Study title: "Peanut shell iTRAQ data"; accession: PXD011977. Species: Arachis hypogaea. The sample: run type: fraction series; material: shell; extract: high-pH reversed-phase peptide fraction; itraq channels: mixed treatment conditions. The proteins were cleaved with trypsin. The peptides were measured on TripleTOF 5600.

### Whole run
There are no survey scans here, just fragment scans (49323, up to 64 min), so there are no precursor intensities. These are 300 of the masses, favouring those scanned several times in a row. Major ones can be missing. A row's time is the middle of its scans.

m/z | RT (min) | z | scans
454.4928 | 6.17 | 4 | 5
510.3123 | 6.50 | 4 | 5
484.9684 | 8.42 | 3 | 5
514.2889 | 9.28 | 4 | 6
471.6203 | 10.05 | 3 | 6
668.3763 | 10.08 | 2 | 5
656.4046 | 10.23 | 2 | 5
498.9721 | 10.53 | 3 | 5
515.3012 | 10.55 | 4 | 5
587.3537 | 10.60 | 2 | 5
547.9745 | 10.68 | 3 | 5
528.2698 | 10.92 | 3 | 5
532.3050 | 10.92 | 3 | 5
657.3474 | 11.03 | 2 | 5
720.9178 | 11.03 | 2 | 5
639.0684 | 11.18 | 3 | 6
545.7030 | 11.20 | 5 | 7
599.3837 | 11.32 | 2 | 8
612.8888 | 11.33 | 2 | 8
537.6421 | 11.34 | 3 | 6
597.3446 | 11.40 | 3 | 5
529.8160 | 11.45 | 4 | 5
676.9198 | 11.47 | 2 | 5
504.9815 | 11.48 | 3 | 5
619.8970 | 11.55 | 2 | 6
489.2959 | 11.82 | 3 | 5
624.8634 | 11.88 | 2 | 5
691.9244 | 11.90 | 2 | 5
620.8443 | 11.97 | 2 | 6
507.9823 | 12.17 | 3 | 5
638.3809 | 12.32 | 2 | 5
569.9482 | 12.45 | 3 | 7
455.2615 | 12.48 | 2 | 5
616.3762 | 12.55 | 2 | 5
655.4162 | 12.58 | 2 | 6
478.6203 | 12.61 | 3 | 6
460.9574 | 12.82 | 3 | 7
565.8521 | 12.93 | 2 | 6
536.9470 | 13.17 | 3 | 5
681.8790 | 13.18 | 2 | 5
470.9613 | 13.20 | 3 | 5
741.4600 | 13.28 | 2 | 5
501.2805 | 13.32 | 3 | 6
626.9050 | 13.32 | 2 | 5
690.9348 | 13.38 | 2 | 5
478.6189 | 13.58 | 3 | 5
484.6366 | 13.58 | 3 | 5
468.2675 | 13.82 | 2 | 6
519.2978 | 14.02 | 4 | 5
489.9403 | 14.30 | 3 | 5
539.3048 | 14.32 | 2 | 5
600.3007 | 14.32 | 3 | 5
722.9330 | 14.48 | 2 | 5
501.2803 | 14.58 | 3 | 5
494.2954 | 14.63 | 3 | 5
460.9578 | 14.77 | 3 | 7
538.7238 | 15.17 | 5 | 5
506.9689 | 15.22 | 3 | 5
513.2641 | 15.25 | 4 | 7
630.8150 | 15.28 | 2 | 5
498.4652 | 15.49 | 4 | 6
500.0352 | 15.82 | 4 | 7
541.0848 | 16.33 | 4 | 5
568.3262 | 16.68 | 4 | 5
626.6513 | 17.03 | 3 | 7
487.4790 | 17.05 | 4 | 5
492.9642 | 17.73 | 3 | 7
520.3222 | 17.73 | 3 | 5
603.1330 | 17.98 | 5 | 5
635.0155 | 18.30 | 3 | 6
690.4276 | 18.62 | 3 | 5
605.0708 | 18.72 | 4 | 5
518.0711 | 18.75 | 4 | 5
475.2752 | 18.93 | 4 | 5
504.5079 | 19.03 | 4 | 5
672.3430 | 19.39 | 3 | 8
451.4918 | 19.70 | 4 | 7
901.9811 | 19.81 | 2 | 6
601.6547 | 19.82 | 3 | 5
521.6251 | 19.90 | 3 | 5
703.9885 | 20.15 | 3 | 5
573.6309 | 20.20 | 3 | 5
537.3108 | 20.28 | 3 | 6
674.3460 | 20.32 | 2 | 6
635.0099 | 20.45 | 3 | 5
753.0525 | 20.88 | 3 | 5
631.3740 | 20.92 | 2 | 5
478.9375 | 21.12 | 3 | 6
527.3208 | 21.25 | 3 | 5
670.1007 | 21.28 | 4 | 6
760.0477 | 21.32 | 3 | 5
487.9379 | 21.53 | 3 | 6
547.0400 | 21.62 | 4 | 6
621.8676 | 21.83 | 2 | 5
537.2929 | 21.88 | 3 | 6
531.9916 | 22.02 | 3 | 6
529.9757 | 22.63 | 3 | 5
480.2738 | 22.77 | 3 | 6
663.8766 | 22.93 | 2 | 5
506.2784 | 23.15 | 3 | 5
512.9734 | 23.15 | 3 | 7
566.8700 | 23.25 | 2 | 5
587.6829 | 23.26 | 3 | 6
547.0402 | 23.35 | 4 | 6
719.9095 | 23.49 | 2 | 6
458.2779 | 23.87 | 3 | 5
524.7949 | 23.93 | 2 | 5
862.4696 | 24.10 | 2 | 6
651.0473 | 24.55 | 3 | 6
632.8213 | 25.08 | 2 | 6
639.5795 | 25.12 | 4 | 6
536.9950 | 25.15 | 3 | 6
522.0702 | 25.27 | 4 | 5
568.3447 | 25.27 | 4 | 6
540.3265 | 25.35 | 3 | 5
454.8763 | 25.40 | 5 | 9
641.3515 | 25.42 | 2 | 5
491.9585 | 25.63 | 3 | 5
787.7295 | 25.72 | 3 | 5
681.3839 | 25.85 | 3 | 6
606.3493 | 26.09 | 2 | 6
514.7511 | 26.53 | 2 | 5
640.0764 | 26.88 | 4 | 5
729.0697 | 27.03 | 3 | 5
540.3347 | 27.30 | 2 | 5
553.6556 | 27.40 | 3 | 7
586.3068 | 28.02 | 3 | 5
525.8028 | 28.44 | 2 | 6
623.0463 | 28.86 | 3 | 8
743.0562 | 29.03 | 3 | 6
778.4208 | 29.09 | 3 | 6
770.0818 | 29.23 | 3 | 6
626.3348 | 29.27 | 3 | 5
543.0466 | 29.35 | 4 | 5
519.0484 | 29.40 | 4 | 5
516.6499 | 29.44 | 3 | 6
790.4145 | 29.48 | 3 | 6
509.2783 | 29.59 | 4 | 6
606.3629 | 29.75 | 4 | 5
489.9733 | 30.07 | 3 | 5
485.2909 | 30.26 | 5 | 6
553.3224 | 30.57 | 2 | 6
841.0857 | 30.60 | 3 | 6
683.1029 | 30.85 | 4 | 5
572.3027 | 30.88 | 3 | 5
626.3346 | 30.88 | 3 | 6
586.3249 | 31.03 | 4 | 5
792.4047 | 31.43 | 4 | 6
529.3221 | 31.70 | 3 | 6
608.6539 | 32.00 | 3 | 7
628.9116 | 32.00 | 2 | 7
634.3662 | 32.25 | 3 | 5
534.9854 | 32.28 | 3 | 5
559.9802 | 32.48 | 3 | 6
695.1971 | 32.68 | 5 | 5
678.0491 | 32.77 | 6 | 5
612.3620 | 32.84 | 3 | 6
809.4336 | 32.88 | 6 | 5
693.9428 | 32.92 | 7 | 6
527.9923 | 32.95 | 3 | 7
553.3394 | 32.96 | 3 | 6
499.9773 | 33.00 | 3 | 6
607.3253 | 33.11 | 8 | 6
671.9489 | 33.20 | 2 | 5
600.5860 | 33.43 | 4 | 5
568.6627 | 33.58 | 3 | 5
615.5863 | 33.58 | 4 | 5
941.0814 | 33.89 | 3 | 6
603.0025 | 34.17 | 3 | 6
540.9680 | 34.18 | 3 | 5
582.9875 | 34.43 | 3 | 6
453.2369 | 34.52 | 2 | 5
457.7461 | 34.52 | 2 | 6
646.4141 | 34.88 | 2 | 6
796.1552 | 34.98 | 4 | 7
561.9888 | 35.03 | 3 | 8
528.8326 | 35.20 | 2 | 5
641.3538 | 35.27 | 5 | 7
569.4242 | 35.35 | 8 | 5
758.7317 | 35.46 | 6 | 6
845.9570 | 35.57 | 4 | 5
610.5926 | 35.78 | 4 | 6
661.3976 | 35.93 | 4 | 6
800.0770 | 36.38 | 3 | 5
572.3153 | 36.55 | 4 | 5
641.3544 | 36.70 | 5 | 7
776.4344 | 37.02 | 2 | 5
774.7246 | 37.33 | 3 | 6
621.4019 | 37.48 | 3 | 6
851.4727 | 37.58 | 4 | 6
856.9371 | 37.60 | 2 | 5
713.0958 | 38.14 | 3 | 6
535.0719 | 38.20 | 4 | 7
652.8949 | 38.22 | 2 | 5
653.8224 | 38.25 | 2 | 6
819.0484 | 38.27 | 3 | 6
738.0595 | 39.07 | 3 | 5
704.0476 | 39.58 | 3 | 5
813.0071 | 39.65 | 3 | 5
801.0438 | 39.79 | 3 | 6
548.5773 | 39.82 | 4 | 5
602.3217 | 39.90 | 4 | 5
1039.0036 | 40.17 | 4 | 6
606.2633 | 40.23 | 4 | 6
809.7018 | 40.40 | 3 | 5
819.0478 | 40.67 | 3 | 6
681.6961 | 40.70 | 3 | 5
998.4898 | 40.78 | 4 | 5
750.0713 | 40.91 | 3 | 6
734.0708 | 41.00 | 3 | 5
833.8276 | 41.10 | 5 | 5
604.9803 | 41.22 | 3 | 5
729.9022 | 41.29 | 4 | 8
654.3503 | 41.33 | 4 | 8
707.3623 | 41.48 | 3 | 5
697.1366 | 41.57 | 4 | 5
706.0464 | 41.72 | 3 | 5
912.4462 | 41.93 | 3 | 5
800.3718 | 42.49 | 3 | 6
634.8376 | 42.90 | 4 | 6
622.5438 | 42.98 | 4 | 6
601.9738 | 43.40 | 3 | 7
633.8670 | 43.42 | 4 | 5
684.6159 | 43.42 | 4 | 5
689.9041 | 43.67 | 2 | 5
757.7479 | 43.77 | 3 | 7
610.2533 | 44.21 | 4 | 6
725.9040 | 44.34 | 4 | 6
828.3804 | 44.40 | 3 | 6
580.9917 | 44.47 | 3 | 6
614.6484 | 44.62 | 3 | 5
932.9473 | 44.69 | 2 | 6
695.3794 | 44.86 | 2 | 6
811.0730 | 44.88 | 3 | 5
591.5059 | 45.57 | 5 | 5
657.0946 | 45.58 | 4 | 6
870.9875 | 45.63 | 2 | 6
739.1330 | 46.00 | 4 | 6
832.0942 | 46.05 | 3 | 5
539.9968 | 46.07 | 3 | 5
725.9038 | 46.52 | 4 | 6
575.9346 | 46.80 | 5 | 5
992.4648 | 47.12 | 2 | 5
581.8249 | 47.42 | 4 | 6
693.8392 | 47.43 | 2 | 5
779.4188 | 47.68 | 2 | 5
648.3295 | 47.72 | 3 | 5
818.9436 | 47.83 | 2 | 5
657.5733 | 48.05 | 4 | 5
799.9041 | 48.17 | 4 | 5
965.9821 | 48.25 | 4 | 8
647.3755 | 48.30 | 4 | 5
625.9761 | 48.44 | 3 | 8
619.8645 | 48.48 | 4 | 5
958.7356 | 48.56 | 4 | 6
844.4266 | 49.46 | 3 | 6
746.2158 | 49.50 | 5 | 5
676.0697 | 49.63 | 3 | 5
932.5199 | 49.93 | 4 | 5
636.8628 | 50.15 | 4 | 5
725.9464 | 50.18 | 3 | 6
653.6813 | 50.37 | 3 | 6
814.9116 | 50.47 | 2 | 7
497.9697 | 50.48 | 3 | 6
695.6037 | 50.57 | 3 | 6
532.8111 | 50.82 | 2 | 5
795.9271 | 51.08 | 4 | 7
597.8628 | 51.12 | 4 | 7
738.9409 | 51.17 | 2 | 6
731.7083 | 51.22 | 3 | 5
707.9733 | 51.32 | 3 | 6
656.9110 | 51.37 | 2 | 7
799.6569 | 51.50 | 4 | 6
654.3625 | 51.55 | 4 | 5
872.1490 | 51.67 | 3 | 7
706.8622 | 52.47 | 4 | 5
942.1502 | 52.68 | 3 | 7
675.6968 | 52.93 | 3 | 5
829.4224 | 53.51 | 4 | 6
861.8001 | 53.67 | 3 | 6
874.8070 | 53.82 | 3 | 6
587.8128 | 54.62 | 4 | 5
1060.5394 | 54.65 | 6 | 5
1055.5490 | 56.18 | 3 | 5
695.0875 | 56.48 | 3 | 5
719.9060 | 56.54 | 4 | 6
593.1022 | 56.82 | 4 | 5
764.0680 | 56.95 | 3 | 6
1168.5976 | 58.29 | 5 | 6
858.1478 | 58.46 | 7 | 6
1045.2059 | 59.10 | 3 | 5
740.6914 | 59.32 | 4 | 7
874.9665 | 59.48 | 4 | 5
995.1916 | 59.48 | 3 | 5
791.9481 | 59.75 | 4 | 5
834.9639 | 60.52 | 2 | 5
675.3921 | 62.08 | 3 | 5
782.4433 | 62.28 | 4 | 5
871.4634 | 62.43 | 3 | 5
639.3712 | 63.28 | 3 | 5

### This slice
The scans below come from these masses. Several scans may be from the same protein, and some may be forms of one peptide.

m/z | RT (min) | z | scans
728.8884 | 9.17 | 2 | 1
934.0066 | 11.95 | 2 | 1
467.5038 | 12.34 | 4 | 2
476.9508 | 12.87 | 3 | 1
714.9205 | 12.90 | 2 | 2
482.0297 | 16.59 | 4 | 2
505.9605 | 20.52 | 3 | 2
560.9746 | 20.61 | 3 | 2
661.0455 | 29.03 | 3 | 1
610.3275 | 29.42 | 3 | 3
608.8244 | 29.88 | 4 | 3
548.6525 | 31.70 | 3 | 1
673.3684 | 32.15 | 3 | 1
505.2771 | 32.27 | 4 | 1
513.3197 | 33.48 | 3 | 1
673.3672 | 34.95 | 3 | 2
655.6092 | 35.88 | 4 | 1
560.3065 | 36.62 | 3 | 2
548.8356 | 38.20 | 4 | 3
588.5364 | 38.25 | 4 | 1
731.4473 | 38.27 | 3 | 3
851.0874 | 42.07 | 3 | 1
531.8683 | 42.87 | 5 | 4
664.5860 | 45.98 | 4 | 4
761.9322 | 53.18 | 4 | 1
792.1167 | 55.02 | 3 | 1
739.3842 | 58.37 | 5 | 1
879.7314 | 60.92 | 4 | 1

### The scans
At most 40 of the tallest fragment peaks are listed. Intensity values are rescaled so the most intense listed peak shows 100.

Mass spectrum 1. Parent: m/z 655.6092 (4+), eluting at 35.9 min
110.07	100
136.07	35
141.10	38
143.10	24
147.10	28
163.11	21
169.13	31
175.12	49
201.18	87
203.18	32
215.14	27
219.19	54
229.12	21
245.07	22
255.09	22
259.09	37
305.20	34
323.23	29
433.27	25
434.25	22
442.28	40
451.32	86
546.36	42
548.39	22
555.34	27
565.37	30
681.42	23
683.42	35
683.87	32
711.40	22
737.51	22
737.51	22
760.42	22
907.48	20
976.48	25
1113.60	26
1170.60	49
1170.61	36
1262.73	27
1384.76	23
Top candidate: (+304.21)-HLENSLDGLTIDEALENK(+304.21) [0.90]
Source protein: Lipoxygenase (Ahy_A09g042344, A0A445BFL9)
Fragment annotation: 110.07 immonium H | 442.28 b1 | 451.32 y1 | 565.37 y2 | 683.87 b10-H2O^2 | 1113.60 b7 | 1170.61 b8 | 1384.76 b10

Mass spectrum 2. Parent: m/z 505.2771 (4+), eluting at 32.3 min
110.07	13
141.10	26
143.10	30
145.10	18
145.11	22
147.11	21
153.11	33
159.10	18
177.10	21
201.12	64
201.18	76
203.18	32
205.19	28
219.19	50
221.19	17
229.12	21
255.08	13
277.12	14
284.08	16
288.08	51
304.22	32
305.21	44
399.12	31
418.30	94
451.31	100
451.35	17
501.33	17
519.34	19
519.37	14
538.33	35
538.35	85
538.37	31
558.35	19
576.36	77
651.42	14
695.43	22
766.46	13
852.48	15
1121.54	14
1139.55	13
Top candidate: (+304.21)-LTGFEN(+0.98)GDIDLSK(+304.21) [0.95]
Source protein: Beta-galactosidase (Ahy_B03g068786, A0A445AAT1)
Fragment annotation: 288.08 N(+0.98)GD internal | 418.30 b1 | 451.31 y1 | 501.33 b2-H2O | 519.34 b2 | 538.35 y2 | 558.35 b3-H2O | 576.36 b3 | 651.42 y3 | 766.46 y4 | 852.48 b5 | 1121.54 b8-H2O | 1139.55 b8

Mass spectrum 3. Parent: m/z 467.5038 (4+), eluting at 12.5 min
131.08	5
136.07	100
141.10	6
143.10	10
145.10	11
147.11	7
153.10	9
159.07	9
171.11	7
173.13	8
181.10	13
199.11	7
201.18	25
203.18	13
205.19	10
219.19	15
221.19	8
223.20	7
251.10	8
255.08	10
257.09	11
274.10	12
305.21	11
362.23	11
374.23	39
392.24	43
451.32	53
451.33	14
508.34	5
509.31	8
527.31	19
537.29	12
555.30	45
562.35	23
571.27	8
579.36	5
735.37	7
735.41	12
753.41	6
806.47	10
Top candidate: (+304.21)-SYPTVSADYQK(+304.21) [0.90]
Source protein: L-ascorbate peroxidase (APX, A1Z1T1)
Fragment annotation: 136.07 immonium Y | 171.11 PT-CO internal | 181.10 PT-H2O internal | 199.11 PT internal | 274.10 SAD internal | 392.24 b1 | 451.32 y1 | 527.31 a2 | 537.29 b2-H2O | 555.30 b2 | 562.35 y2-NH3 | 571.27 PTVSAD internal | 735.41 b4-H2O | 753.41 b4

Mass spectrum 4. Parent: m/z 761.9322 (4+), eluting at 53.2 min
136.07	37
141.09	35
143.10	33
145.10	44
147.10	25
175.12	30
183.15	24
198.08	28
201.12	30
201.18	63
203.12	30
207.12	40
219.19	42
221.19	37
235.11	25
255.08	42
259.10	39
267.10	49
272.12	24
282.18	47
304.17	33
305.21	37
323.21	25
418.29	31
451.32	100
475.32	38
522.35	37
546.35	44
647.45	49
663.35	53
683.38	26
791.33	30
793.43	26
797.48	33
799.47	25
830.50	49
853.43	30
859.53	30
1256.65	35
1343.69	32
Top candidate: (+304.21)-IHELMGN(+0.98)GVSLQLVSSLTPDPVK(+304.21) isolated at M+1 [0.35] or another sequence or form [0.65]
Source protein: Lipoxygenase (Ahy_A09g042344, A0A445BFL9), if the peptide is right
Fragment annotation: 272.12 N(+0.98)GV internal | 418.29 b1 | 451.32 y1 | 663.35 b10-H2O^2 | 797.48 b4 | 859.53 y5 | 1256.65 b9 | 1343.69 b10

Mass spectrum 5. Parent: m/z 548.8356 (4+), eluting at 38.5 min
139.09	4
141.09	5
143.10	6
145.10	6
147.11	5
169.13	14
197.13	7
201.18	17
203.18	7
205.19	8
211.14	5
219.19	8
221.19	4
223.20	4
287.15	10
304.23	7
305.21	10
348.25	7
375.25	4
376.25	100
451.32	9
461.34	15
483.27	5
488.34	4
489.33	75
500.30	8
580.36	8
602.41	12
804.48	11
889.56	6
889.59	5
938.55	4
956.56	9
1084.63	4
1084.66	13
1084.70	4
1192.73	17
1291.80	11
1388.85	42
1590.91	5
Top candidate: (+304.21)-ALLSDPVFRPLVEK(+304.21) [0.99]
Source protein: L-ascorbate peroxidase (APX, A1Z1T1)
Fragment annotation: 169.13 PV-CO internal | 197.13 PV internal | 211.14 PL internal | 305.21 cleaved tag | 348.25 a1 | 376.25 b1 | 451.32 y1 | 461.34 a2 | 489.33 b2 | 500.30 PVFR internal | 580.36 y2 | 602.41 b3 | 804.48 b5 | 889.56 y5 | 1192.73 y7 | 1291.80 y8 | 1388.85 y9 | 1590.91 y11

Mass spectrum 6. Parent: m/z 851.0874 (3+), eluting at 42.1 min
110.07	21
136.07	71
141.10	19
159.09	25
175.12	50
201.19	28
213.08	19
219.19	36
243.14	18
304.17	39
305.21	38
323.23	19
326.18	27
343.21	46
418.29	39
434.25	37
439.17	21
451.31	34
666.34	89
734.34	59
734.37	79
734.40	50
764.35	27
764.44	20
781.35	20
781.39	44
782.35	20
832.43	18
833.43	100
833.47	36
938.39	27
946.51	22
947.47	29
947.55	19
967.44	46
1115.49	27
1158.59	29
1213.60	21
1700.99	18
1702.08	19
Top candidate: (+304.21)-EGGADVIETYVFWNGHEPAR [0.90]
Source protein: Beta-galactosidase (Ahy_B03g068786, A0A445AAT1)
Fragment annotation: 110.07 immonium H | 136.07 immonium Y | 175.12 y1 | 305.21 cleaved tag | 326.18 y3-NH3 | 343.21 y3 | 434.25 b1 | 666.34 y6 | 734.37 b5 | 833.43 b6 | 946.51 b7 | 1158.59 b9-H2O

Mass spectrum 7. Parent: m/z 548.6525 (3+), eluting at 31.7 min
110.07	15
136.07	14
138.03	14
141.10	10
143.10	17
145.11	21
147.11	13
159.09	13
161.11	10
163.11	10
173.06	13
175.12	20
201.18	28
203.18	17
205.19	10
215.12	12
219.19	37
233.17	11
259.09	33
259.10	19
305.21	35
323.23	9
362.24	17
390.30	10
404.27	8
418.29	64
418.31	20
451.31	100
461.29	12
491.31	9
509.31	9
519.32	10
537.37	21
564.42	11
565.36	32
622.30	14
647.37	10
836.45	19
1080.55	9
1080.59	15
Top candidate: (+304.21)-LFLGDDDIK(+304.21) [0.98]
Source protein: Peptidase A1 domain-containing protein (Ahy_Scaffold5g107794, A0A444WQ69)
Fragment annotation: 305.21 cleaved tag | 390.30 a1 | 418.29 b1 | 451.31 y1 | 537.37 a2 | 565.36 b2 | 1080.55 b7

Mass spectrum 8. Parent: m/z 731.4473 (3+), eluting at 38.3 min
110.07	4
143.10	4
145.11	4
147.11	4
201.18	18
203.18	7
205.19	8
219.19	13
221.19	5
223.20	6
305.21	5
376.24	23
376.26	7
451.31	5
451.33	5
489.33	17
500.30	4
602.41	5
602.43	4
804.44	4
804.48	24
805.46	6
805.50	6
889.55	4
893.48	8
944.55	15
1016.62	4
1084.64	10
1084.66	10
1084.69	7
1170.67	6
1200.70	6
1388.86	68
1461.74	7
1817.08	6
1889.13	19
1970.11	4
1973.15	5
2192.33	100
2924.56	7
The same neutral mass as scan 5, at another charge and at about the same time. Recurring here: scan 5's b1, b2, b3, b5, y1, y5 and y9.
Top candidate: (+304.21)-ALLSDPVFRPLVEK(+304.21) [0.90]
Source protein: L-ascorbate peroxidase (APX, A1Z1T1)
Fragment annotation: 376.24 b1 | 451.31 y1 | 489.33 b2 | 602.43 b3 | 804.48 b5 | 889.55 y5 | 1388.86 y9 | 1817.08 y13 | 2192.33 prec

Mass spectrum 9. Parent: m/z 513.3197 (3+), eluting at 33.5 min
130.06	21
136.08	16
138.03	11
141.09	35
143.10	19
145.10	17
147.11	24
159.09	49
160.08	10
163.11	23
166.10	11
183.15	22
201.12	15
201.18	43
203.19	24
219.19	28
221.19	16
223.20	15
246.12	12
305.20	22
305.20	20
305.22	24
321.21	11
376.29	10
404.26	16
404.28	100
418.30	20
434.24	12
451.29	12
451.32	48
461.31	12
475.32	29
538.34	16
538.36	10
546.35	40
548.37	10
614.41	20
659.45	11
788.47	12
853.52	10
Top candidate: (+304.21)-IGALEEAVK(+304.21) [0.99]
Source protein: B30.2/SPRY domain-containing protein (Ahy_A03g015836, A0A445E1L0)
Fragment annotation: 305.22 cleaved tag | 418.30 b1 | 451.32 y1 | 475.32 b2 | 546.35 b3 | 659.45 b4 | 788.47 b5

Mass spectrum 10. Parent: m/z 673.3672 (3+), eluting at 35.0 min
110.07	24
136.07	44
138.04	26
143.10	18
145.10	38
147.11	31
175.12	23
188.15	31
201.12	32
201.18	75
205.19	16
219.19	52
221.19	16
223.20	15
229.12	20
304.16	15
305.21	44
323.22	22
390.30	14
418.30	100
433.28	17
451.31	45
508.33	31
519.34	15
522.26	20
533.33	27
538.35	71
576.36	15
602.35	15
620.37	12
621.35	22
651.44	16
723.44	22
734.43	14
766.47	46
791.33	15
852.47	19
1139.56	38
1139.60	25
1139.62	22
The same neutral mass as scan 2, in a different charge state, but 3 min later. Shared peaks include that scan's b2, b3, b5, b8, y1, y2, y3 and y4.
Top candidate: (+304.21)-LTGFEN(+0.98)GDIDLSK(+304.21) [0.90]
Source protein: Beta-galactosidase (Ahy_B03g068786, A0A445AAT1)
Fragment annotation: 305.21 cleaved tag | 390.30 a1 | 418.30 b1 | 451.31 y1 | 519.34 b2 | 538.35 y2 | 576.36 b3 | 651.44 y3 | 723.44 b4 | 766.47 y4 | 852.47 b5 | 1139.56 b8

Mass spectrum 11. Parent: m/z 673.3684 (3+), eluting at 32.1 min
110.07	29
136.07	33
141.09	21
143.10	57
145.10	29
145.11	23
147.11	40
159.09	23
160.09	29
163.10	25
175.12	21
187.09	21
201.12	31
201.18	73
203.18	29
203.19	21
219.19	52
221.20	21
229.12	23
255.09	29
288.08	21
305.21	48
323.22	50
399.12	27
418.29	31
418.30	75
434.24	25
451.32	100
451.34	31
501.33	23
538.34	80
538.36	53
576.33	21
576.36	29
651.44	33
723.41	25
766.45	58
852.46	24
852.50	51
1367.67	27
Same precursor as scan 10, but 3 min earlier. Shared peaks include scan 10's b1, b3, y1, y2 and y3.
Top candidate: (+304.21)-LTGFEN(+0.98)GDIDLSK(+304.21) [0.90]
Source protein: Beta-galactosidase (Ahy_B03g068786, A0A445AAT1)
Fragment annotation: 418.30 b1 | 451.32 y1 | 501.33 b2-H2O | 538.34 y2 | 576.36 b3 | 651.44 y3 | 766.45 y4 | 1367.67 b10

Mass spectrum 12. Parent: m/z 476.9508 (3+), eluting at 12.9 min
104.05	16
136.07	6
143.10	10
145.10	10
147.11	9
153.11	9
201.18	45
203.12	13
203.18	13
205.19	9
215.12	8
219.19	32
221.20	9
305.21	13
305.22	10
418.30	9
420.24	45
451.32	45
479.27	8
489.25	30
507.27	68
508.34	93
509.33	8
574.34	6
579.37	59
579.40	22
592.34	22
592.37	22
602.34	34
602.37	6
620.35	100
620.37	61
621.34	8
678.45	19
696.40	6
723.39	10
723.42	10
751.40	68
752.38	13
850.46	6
Top candidate: (+304.21)-DSLMVAGK(+304.21) [0.99]
Source protein: Alpha/beta hydrolase fold-3 domain-containing protein (Ahy_B10g103163, A0A444X3C5)
Fragment annotation: 104.05 immonium M | 420.24 b1 | 451.32 y1 | 479.27 a2 | 507.27 b2 | 508.34 y2 | 579.37 y3 | 592.37 a3 | 602.34 b3-H2O | 620.35 b3 | 678.45 y4 | 751.40 b4 | 850.46 b5

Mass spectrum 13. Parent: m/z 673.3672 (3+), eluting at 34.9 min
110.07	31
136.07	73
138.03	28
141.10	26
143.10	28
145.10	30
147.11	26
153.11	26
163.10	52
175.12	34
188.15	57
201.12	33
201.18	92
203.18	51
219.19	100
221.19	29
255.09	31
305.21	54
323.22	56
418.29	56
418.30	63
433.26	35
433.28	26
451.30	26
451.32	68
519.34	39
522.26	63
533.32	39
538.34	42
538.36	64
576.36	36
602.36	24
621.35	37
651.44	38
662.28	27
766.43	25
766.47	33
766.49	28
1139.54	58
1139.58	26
The same precursor as scan 10 and at about the same time. Shared peaks include that scan's b1, b2, b3, b8, y1, y2, y3 and y4.
Top candidate: (+304.21)-LTGFEN(+0.98)GDIDLSK(+304.21) [0.95]
Source protein: Beta-galactosidase (Ahy_B03g068786, A0A445AAT1)
Fragment annotation: 418.30 b1 | 451.32 y1 | 519.34 b2 | 538.36 y2 | 576.36 b3 | 651.44 y3 | 766.47 y4 | 1139.54 b8

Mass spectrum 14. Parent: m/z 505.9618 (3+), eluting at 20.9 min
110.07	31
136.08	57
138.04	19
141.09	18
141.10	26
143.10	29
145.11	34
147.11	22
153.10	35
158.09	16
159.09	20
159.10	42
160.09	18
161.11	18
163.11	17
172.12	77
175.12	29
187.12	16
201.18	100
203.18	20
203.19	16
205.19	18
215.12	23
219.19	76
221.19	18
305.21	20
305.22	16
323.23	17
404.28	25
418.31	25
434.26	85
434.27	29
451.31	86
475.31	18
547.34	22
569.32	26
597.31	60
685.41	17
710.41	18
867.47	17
Top candidate: no peptide assigned

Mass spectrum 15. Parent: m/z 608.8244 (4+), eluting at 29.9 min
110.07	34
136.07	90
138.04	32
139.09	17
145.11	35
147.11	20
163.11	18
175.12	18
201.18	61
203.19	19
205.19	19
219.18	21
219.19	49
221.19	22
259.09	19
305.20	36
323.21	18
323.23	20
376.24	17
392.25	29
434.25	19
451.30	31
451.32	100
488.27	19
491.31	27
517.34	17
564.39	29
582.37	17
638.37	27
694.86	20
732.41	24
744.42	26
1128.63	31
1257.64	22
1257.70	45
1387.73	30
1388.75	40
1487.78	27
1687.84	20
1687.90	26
Top candidate: (+304.21)-K(+304.21)FEDEMVAEYMK(+304.21) [0.98]
Source protein: Small ribosomal subunit protein mS35 mitochondrial conserved domain-containing protein (Ahy_A03g010261, A0A445DLP5)
Fragment annotation: 136.07 immonium Y | 451.32 y1 | 694.86 b6^2 | 1128.63 b4 | 1257.70 b5 | 1388.75 b6 | 1487.78 b7 | 1687.90 b9

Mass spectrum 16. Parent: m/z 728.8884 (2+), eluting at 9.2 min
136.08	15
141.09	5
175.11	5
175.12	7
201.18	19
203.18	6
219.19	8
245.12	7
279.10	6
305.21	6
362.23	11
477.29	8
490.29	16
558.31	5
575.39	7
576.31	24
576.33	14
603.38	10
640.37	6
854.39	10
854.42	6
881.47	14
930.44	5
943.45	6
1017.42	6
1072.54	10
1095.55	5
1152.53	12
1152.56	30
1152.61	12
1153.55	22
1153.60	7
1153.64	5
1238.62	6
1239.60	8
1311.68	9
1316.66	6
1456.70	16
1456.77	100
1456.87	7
Top candidate: (+304.21)-GQIYDVSQSR [0.90]
Source protein: DNA mismatch repair protein MSH3 (Ahy_A09g042475, A0A445BG06)
Fragment annotation: 136.08 immonium Y | 245.12 y2-NH3 | 305.21 cleaved tag | 362.23 b1 | 490.29 b2 | 558.31 y5-H2O | 575.39 a3 | 576.31 y5 | 603.38 b3 | 854.39 y7 | 881.47 b5 | 1095.55 y9 | 1456.77 prec

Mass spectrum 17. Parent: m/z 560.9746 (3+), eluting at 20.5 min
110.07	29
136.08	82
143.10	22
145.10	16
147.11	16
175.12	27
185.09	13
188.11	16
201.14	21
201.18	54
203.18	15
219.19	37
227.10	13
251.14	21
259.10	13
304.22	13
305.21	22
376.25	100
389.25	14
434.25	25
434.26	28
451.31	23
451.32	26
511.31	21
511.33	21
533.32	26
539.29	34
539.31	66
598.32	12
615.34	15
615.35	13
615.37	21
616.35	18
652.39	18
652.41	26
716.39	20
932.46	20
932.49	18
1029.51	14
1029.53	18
Top candidate: (+304.21)-AYLPSETPETLR [0.99]
Source protein: Lipoxygenase (Ahy_A09g042344, A0A445BFL9)
Fragment annotation: 136.08 immonium Y | 175.12 y1 | 185.09 PS internal | 305.21 cleaved tag | 376.25 b1 | 389.25 y3 | 539.31 b2 | 598.32 y5-NH3 | 615.34 y5 | 652.39 b3 | 716.39 y6 | 932.46 y8 | 1029.53 y9

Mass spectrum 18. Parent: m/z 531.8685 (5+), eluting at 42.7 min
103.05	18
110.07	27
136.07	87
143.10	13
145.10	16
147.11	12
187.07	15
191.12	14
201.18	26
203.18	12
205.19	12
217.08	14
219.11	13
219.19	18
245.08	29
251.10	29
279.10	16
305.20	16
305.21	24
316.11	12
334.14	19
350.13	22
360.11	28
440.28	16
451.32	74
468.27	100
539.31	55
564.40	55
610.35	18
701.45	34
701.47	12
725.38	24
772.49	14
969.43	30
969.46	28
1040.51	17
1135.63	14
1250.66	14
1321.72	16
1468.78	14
Top candidate: (+304.21)-YAADEDAFFADYAEAHLK(+304.21) [0.99]
Source protein: L-ascorbate peroxidase (APX, A1Z1T1)
Fragment annotation: 110.07 immonium H | 136.07 immonium Y | 187.07 AD internal | 191.12 AF-CO internal | 217.08 DE-CO internal | 219.11 AF internal | 245.08 DE internal | 251.10 DY-CO internal | 279.10 DY internal | 305.21 cleaved tag | 316.11 ADE internal | 350.13 ADY internal | 440.28 a1 | 451.32 y1 | 468.27 b1 | 539.31 b2 | 564.40 y2 | 610.35 b3 | 701.45 y3 | 725.38 b4 | 772.49 y4 | 969.46 b6 | 1135.63 y7 | 1250.66 y8 | 1321.72 y9 | 1468.78 y10

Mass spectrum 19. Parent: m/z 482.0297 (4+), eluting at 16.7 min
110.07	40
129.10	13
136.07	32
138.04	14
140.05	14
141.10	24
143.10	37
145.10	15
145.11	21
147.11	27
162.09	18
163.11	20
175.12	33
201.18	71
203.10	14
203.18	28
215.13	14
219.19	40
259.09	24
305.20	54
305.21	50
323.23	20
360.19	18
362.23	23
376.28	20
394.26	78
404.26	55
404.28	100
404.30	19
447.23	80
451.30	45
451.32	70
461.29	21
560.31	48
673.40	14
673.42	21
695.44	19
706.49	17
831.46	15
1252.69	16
Top candidate: (+304.21)-VGVVDAHYEVTK(+304.21) [0.90]
Source protein: Non-symbiotic hemoglobin (GLB1, A0A342LJ68)
Fragment annotation: 110.07 immonium H | 136.07 immonium Y | 305.21 cleaved tag | 404.28 b1 | 451.32 y1 | 461.29 b2

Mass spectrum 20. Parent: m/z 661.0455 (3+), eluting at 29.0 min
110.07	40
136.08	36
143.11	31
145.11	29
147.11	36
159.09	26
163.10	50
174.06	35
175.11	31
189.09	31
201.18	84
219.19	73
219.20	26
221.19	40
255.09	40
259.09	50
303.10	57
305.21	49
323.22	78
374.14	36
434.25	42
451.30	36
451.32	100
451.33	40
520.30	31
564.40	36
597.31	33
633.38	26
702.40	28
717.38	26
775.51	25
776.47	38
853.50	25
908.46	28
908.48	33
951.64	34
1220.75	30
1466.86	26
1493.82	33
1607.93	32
Top candidate: (+304.21)-EYPVDPSLPDIK(+304.21) [0.99]
Source protein: C3H1-type domain-containing protein (Ahy_B06g080223, A0A444YHI7)
Fragment annotation: 136.08 immonium Y | 305.21 cleaved tag | 434.25 b1 | 451.32 y1 | 564.40 y2 | 597.31 b2 | 776.47 y4 | 908.46 b5

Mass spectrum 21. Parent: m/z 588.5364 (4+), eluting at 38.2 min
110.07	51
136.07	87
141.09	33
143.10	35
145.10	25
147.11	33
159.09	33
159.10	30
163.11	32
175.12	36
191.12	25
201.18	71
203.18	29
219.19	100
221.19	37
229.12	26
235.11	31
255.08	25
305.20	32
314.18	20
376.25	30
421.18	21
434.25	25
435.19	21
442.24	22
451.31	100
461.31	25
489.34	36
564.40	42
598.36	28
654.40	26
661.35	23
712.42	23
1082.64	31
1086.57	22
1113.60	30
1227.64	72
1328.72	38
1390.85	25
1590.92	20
Compared with scan 18, this peptide measures about 304.19 Da lighter. The peaks in common include scan 18's y1 and y2. Shifted by that mass: that scan's b4 to 421.18.
Top candidate: YAADEDAFFADYAEAHLK(+304.21) [0.80] or another sequence or form [0.20]
Source protein: L-ascorbate peroxidase (APX, A1Z1T1), if the peptide is right
Fragment annotation: 110.07 immonium H | 136.07 immonium Y | 235.11 b2 | 421.18 b4 | 451.31 y1 | 564.40 y2 | 661.35 y9^2

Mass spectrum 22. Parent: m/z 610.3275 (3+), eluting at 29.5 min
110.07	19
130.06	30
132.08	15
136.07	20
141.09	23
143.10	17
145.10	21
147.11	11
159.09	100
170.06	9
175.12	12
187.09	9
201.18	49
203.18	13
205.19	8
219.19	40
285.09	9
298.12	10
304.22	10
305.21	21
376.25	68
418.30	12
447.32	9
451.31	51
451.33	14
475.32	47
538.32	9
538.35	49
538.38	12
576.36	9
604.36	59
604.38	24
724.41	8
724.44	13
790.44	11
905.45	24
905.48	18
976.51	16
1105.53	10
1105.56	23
Top candidate: (+304.21)-AVEWDAEWSK(+304.21) [0.99]
Source protein: Asparagine synthetase [glutamine-hydrolyzing] (Ahy_B09g098235, A0A444XRE2)
Fragment annotation: 159.09 immonium W | 305.21 cleaved tag | 376.25 b1 | 447.32 a2 | 451.31 y1 | 475.32 b2 | 538.35 y2 | 576.36 a3 | 604.36 b3 | 724.44 y3 | 790.44 b4 | 905.45 b5 | 976.51 b6 | 1105.56 b7

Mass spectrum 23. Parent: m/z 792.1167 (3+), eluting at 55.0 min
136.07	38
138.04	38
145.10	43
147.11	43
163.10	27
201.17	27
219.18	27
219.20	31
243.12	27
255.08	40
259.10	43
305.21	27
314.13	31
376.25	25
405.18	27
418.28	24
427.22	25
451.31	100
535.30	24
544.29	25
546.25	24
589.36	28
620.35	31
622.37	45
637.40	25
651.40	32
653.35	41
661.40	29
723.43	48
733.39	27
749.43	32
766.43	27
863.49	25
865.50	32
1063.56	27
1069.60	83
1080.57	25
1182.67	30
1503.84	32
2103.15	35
Top candidate: (+304.21)-AYNVLFGLINNDLGNK(+304.21) isolated at M+1 [0.60] or (+304.21)-AYNVLFGLIN(+0.98)NDLGNK(+304.21) [0.15] or (+304.21)-AYNVLFGLINN(+0.98)DLGNK(+304.21) [0.10]
A deamidated peptide is hard to tell from a heavier isotope of the unmodified one.
Source protein: Peptidase A1 domain-containing protein (Ahy_Scaffold5g107794, A0A444WQ69)
Fragment annotation for the leading candidate: 136.07 immonium Y | 376.25 b1 | 451.31 y1 | 622.37 y3 | 653.35 b3 | 865.50 b5 | 1069.60 b7 | 1182.67 b8

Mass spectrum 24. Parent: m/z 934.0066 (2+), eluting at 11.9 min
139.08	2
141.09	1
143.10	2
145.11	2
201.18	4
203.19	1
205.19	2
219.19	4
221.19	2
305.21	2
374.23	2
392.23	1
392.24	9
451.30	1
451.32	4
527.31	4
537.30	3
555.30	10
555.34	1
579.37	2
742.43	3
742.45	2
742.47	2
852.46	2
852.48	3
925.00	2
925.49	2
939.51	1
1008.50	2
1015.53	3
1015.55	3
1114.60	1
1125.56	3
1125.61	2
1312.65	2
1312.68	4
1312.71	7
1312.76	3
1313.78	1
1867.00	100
Same neutral mass as scan 3, at another charge. The peaks in common include that scan's b1, b2 and y1.
Top candidate: (+304.21)-SYPTVSADYQK(+304.21) [0.99]
Source protein: L-ascorbate peroxidase (APX, A1Z1T1)
Fragment annotation: 392.24 b1 | 451.32 y1 | 527.31 a2 | 537.30 b2-H2O | 555.30 b2 | 579.37 y2 | 742.45 y3 | 852.48 b5 | 925.00 prec-H2O^2 | 925.49 prec-NH3^2 | 939.51 b6 | 1015.53 y6 | 1114.60 y7 | 1125.56 b8 | 1312.71 y9 | 1867.00 prec

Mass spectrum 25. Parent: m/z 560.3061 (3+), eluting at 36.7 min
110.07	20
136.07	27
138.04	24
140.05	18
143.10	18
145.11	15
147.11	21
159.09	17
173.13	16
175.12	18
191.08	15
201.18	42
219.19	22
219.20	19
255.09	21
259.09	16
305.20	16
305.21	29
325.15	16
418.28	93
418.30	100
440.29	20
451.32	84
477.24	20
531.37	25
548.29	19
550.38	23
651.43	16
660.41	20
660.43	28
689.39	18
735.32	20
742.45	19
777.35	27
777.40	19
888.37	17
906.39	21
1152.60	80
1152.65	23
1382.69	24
Top candidate: (+304.21)-LIEIENN(+0.98)IMER [0.70] or (+304.21)-LIEIEN(+0.98)NIMER [0.25]
These differ only in where the modification sits.
Source protein: Lipoxygenase (Ahy_A09g042344, A0A445BFL9)
Fragment annotation for the leading candidate: 175.12 y1 | 305.21 cleaved tag | 418.30 b1 | 531.37 b2 | 548.29 y4 | 660.43 b3 | 777.35 y6 | 888.37 y7-H2O | 906.39 y7

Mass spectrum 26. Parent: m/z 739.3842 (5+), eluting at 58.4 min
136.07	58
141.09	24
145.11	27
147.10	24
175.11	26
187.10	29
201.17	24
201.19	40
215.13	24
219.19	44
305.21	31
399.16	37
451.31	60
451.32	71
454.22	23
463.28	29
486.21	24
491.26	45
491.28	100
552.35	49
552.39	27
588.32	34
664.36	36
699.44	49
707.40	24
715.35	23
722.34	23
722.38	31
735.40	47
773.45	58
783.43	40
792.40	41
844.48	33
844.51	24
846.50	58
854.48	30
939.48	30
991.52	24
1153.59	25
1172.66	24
Top candidate: (+304.21)-GEPFGPTYTSGDIVGAGINYAAQEFFFTK(+304.21) [0.90]
Source protein: B30.2/SPRY domain-containing protein (Ahy_A03g015836, A0A445E1L0)
Fragment annotation: 136.07 immonium Y | 305.21 cleaved tag | 451.32 y1 | 463.28 a2 | 491.28 b2 | 588.32 b3 | 699.44 y3 | 707.40 a4 | 735.40 b4 | 846.50 y4 | 1153.59 b8

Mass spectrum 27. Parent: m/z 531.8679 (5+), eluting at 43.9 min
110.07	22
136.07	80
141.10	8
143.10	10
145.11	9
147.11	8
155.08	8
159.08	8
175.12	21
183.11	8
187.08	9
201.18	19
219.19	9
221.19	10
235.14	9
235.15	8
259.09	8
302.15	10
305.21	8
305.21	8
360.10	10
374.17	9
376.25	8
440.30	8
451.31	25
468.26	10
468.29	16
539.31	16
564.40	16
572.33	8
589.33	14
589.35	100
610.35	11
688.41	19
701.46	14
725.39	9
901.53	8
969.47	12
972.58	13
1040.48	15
Same precursor as scan 18. Recurring here: scan 18's b2, b3, b4, y1, y2 and y3.
Top candidate: (+304.21)-YAADEDAFFADYAEAHLK(+304.21) [0.99]
Source protein: L-ascorbate peroxidase (APX, A1Z1T1)
Fragment annotation: 110.07 immonium H | 305.21 cleaved tag | 360.10 DED internal | 451.31 y1 | 539.31 b2 | 564.40 y2 | 610.35 b3 | 701.46 y3 | 725.39 b4 | 901.53 y5 | 972.58 y6 | 1040.48 b7

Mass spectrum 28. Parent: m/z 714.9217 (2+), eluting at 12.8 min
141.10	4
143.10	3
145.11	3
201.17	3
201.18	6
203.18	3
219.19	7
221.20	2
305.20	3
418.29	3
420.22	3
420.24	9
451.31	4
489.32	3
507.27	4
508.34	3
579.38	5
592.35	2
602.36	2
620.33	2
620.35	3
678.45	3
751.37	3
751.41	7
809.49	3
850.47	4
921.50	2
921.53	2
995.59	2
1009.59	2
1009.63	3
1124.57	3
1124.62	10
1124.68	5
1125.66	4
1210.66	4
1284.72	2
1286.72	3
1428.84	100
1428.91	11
The same neutral mass as scan 12, at another charge and at about the same time. Shared peaks include scan 12's b2, b3, b4, b5, y1, y2, y3 and y4.
Top candidate: (+304.21)-DSLMVAGK(+304.21) [0.99]
Source protein: Alpha/beta hydrolase fold-3 domain-containing protein (Ahy_B10g103163, A0A444X3C5)
Fragment annotation: 420.24 b1 | 451.31 y1 | 507.27 b2 | 508.34 y2 | 579.38 y3 | 620.35 b3 | 678.45 y4 | 751.41 b4 | 809.49 y5 | 850.47 b5 | 921.50 b6 | 1009.59 y7 | 1428.84 prec

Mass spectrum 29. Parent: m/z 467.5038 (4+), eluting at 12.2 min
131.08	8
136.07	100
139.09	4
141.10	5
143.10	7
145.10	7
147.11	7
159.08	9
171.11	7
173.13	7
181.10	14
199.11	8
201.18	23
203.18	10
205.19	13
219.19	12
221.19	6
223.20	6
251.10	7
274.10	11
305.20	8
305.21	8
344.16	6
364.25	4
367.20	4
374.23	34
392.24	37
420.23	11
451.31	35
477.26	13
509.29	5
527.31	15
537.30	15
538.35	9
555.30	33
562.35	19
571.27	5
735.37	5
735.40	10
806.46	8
The same precursor as scan 3 and at about the same time. Recurring here: that scan's b1, b2 and y1.
Top candidate: (+304.21)-SYPTVSADYQK(+304.21) [0.90]
Source protein: L-ascorbate peroxidase (APX, A1Z1T1)
Fragment annotation: 131.08 SA-CO internal | 136.07 immonium Y | 159.08 SA internal | 181.10 PT-H2O internal | 199.11 PT internal | 274.10 SAD internal | 364.25 a1 | 392.24 b1 | 420.23 y4-H2O^2 | 451.31 y1 | 527.31 a2 | 537.30 b2-H2O | 555.30 b2 | 562.35 y2-NH3 | 571.27 PTVSAD internal | 735.40 b4-H2O

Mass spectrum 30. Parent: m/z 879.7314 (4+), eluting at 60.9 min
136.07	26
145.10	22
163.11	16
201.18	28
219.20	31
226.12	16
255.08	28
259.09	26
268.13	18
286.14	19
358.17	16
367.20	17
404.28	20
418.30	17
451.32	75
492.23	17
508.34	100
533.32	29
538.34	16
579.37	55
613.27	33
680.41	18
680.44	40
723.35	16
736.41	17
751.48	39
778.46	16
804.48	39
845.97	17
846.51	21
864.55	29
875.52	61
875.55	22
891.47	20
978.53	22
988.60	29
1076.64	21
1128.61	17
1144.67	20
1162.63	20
Top candidate: (+304.21)-VETLGAISSLAENTSPSTVFDEVLATAGK(+304.21) [0.90]
Source protein: Condensin complex subunit 1 C-terminal domain-containing protein (Ahy_B06g082747, A0A444YNU7)
Fragment annotation: 286.14 TSP internal | 404.28 b1 | 451.32 y1 | 508.34 y2 | 533.32 b2 | 579.37 y3 | 804.48 b5 | 864.55 y6 | 875.52 b6 | 988.60 b7 | 1144.67 b9-H2O

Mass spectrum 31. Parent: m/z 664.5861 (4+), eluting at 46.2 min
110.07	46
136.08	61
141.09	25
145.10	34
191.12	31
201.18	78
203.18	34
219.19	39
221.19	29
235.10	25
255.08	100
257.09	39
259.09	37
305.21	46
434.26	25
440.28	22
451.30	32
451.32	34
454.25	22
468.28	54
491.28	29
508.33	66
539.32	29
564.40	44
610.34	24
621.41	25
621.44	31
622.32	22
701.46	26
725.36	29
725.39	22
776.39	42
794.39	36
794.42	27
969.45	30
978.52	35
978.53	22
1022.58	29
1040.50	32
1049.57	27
Same neutral mass as scan 18, at another charge, but 4 min later. Shared peaks include that scan's b1, b2, b3, b4, b6, y1, y2 and y3.
Top candidate: (+304.21)-YAADEDAFFADYAEAHLK(+304.21) [0.99]
Source protein: L-ascorbate peroxidase (APX, A1Z1T1)
Fragment annotation: 110.07 immonium H | 136.08 immonium Y | 305.21 cleaved tag | 440.28 a1 | 451.32 y1 | 468.28 b1 | 539.32 b2 | 564.40 y2 | 610.34 b3 | 701.46 y3 | 725.39 b4 | 969.45 b6 | 1040.50 b7

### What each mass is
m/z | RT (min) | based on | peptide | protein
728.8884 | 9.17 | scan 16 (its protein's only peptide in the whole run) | (+304.21)-GQIYDVSQSR | DNA mismatch repair protein MSH3 (A0A445BG06) (rests on one peptide)
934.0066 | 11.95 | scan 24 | (+304.21)-SYPTVSADYQK(+304.21) | APX
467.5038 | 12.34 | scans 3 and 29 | (+304.21)-SYPTVSADYQK(+304.21) | APX
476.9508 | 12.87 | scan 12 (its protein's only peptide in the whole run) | (+304.21)-DSLMVAGK(+304.21) | Alpha/beta hydrolase fold-3 domain-containing protein (A0A444X3C5) (rests on one peptide)
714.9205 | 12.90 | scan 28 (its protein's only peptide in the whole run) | (+304.21)-DSLMVAGK(+304.21) | Alpha/beta hydrolase fold-3 domain-containing protein (A0A444X3C5) (rests on one peptide)
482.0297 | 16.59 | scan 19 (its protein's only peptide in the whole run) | (+304.21)-VGVVDAHYEVTK(+304.21) | GLB1 (rests on one peptide)
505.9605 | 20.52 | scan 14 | no label | -
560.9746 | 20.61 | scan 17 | (+304.21)-AYLPSETPETLR | Lipoxygenase (A0A445BFL9)
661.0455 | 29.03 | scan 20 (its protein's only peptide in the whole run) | (+304.21)-EYPVDPSLPDIK(+304.21) | C3H1-type domain-containing protein (A0A444YHI7) (rests on one peptide)
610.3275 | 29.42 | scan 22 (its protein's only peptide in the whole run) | (+304.21)-AVEWDAEWSK(+304.21) | Asparagine synthetase [glutamine-hydrolyzing] (A0A444XRE2) (rests on one peptide)
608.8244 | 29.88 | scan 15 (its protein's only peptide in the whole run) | (+304.21)-K(+304.21)FEDEMVAEYMK(+304.21) | Small ribosomal subunit protein mS35 mitochondrial conserved domain-containing protein (A0A445DLP5) (rests on one peptide)
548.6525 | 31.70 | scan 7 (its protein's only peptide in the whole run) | (+304.21)-LFLGDDDIK(+304.21) | Peptidase A1 domain-containing protein (A0A444WQ69) (rests on one peptide)
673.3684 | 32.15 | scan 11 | (+304.21)-LTGFEN(+0.98)GDIDLSK(+304.21) | Beta-galactosidase (A0A445AAT1)
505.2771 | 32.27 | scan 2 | (+304.21)-LTGFEN(+0.98)GDIDLSK(+304.21) | Beta-galactosidase (A0A445AAT1)
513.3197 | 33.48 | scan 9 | (+304.21)-IGALEEAVK(+304.21) | B30.2/SPRY domain-containing protein (A0A445E1L0)
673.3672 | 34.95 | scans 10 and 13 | (+304.21)-LTGFEN(+0.98)GDIDLSK(+304.21) | Beta-galactosidase (A0A445AAT1)
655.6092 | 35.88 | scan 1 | (+304.21)-HLENSLDGLTIDEALENK(+304.21) | Lipoxygenase (A0A445BFL9)
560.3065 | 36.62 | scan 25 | (+304.21)-LIEIENN(+0.98)IMER (site uncertain) | Lipoxygenase (A0A445BFL9)
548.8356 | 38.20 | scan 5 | (+304.21)-ALLSDPVFRPLVEK(+304.21) | APX
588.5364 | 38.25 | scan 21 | YAADEDAFFADYAEAHLK(+304.21) (uncertain) | APX, if the peptide is right
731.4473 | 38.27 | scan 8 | (+304.21)-ALLSDPVFRPLVEK(+304.21) | APX
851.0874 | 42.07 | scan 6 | (+304.21)-EGGADVIETYVFWNGHEPAR | Beta-galactosidase (A0A445AAT1)
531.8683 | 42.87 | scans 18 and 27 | (+304.21)-YAADEDAFFADYAEAHLK(+304.21) | APX
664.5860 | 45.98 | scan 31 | (+304.21)-YAADEDAFFADYAEAHLK(+304.21) | APX
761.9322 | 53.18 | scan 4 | (+304.21)-IHELMGN(+0.98)GVSLQLVSSLTPDPVK(+304.21) isolated at M+1 (only a guess) | Lipoxygenase (A0A445BFL9), if the peptide is right
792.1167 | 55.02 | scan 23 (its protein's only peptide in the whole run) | (+304.21)-AYNVLFGLINNDLGNK(+304.21) isolated at M+1 (uncertain) | Peptidase A1 domain-containing protein (A0A444WQ69) (rests on one peptide)
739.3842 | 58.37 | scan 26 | (+304.21)-GEPFGPTYTSGDIVGAGINYAAQEFFFTK(+304.21) | B30.2/SPRY domain-containing protein (A0A445E1L0)
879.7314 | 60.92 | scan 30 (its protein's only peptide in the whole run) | (+304.21)-VETLGAISSLAENTSPSTVFDEVLATAGK(+304.21) | Condensin complex subunit 1 C-terminal domain-containing protein (A0A444YNU7) (rests on one peptide)

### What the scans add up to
- Scans 1, 17 and 25: 3 peptides of Lipoxygenase (Ahy_A09g042344, A0A445BFL9). These scans cover residues 167-178, 412-429 and 817-827 of its 871 residues. Scan 4 may belong here too.
- Scans 2, 6, 10, 11 and 13: 2 peptides of Beta-galactosidase (Ahy_B03g068786, A0A445AAT1). These scans cover residues 175-194 and 706-718 of its 993 residues.
- Scans 3, 5, 8, 18, 24, 27, 29 and 31: 3 peptides of L-ascorbate peroxidase (APX, A1Z1T1). These scans cover residues 4-14 and 210-241 of its 250 residues. Scan 21 may belong here too.
- Scans 7 and 23: 2 peptides of Peptidase A1 domain-containing protein (Ahy_Scaffold5g107794, A0A444WQ69). These scans cover residues 240-248 and 305-320 of its 438 residues.
- Scans 9 and 26: 2 peptides of B30.2/SPRY domain-containing protein (Ahy_A03g015836, A0A445E1L0). These scans cover residues 172-200 and 367-375 of its 486 residues.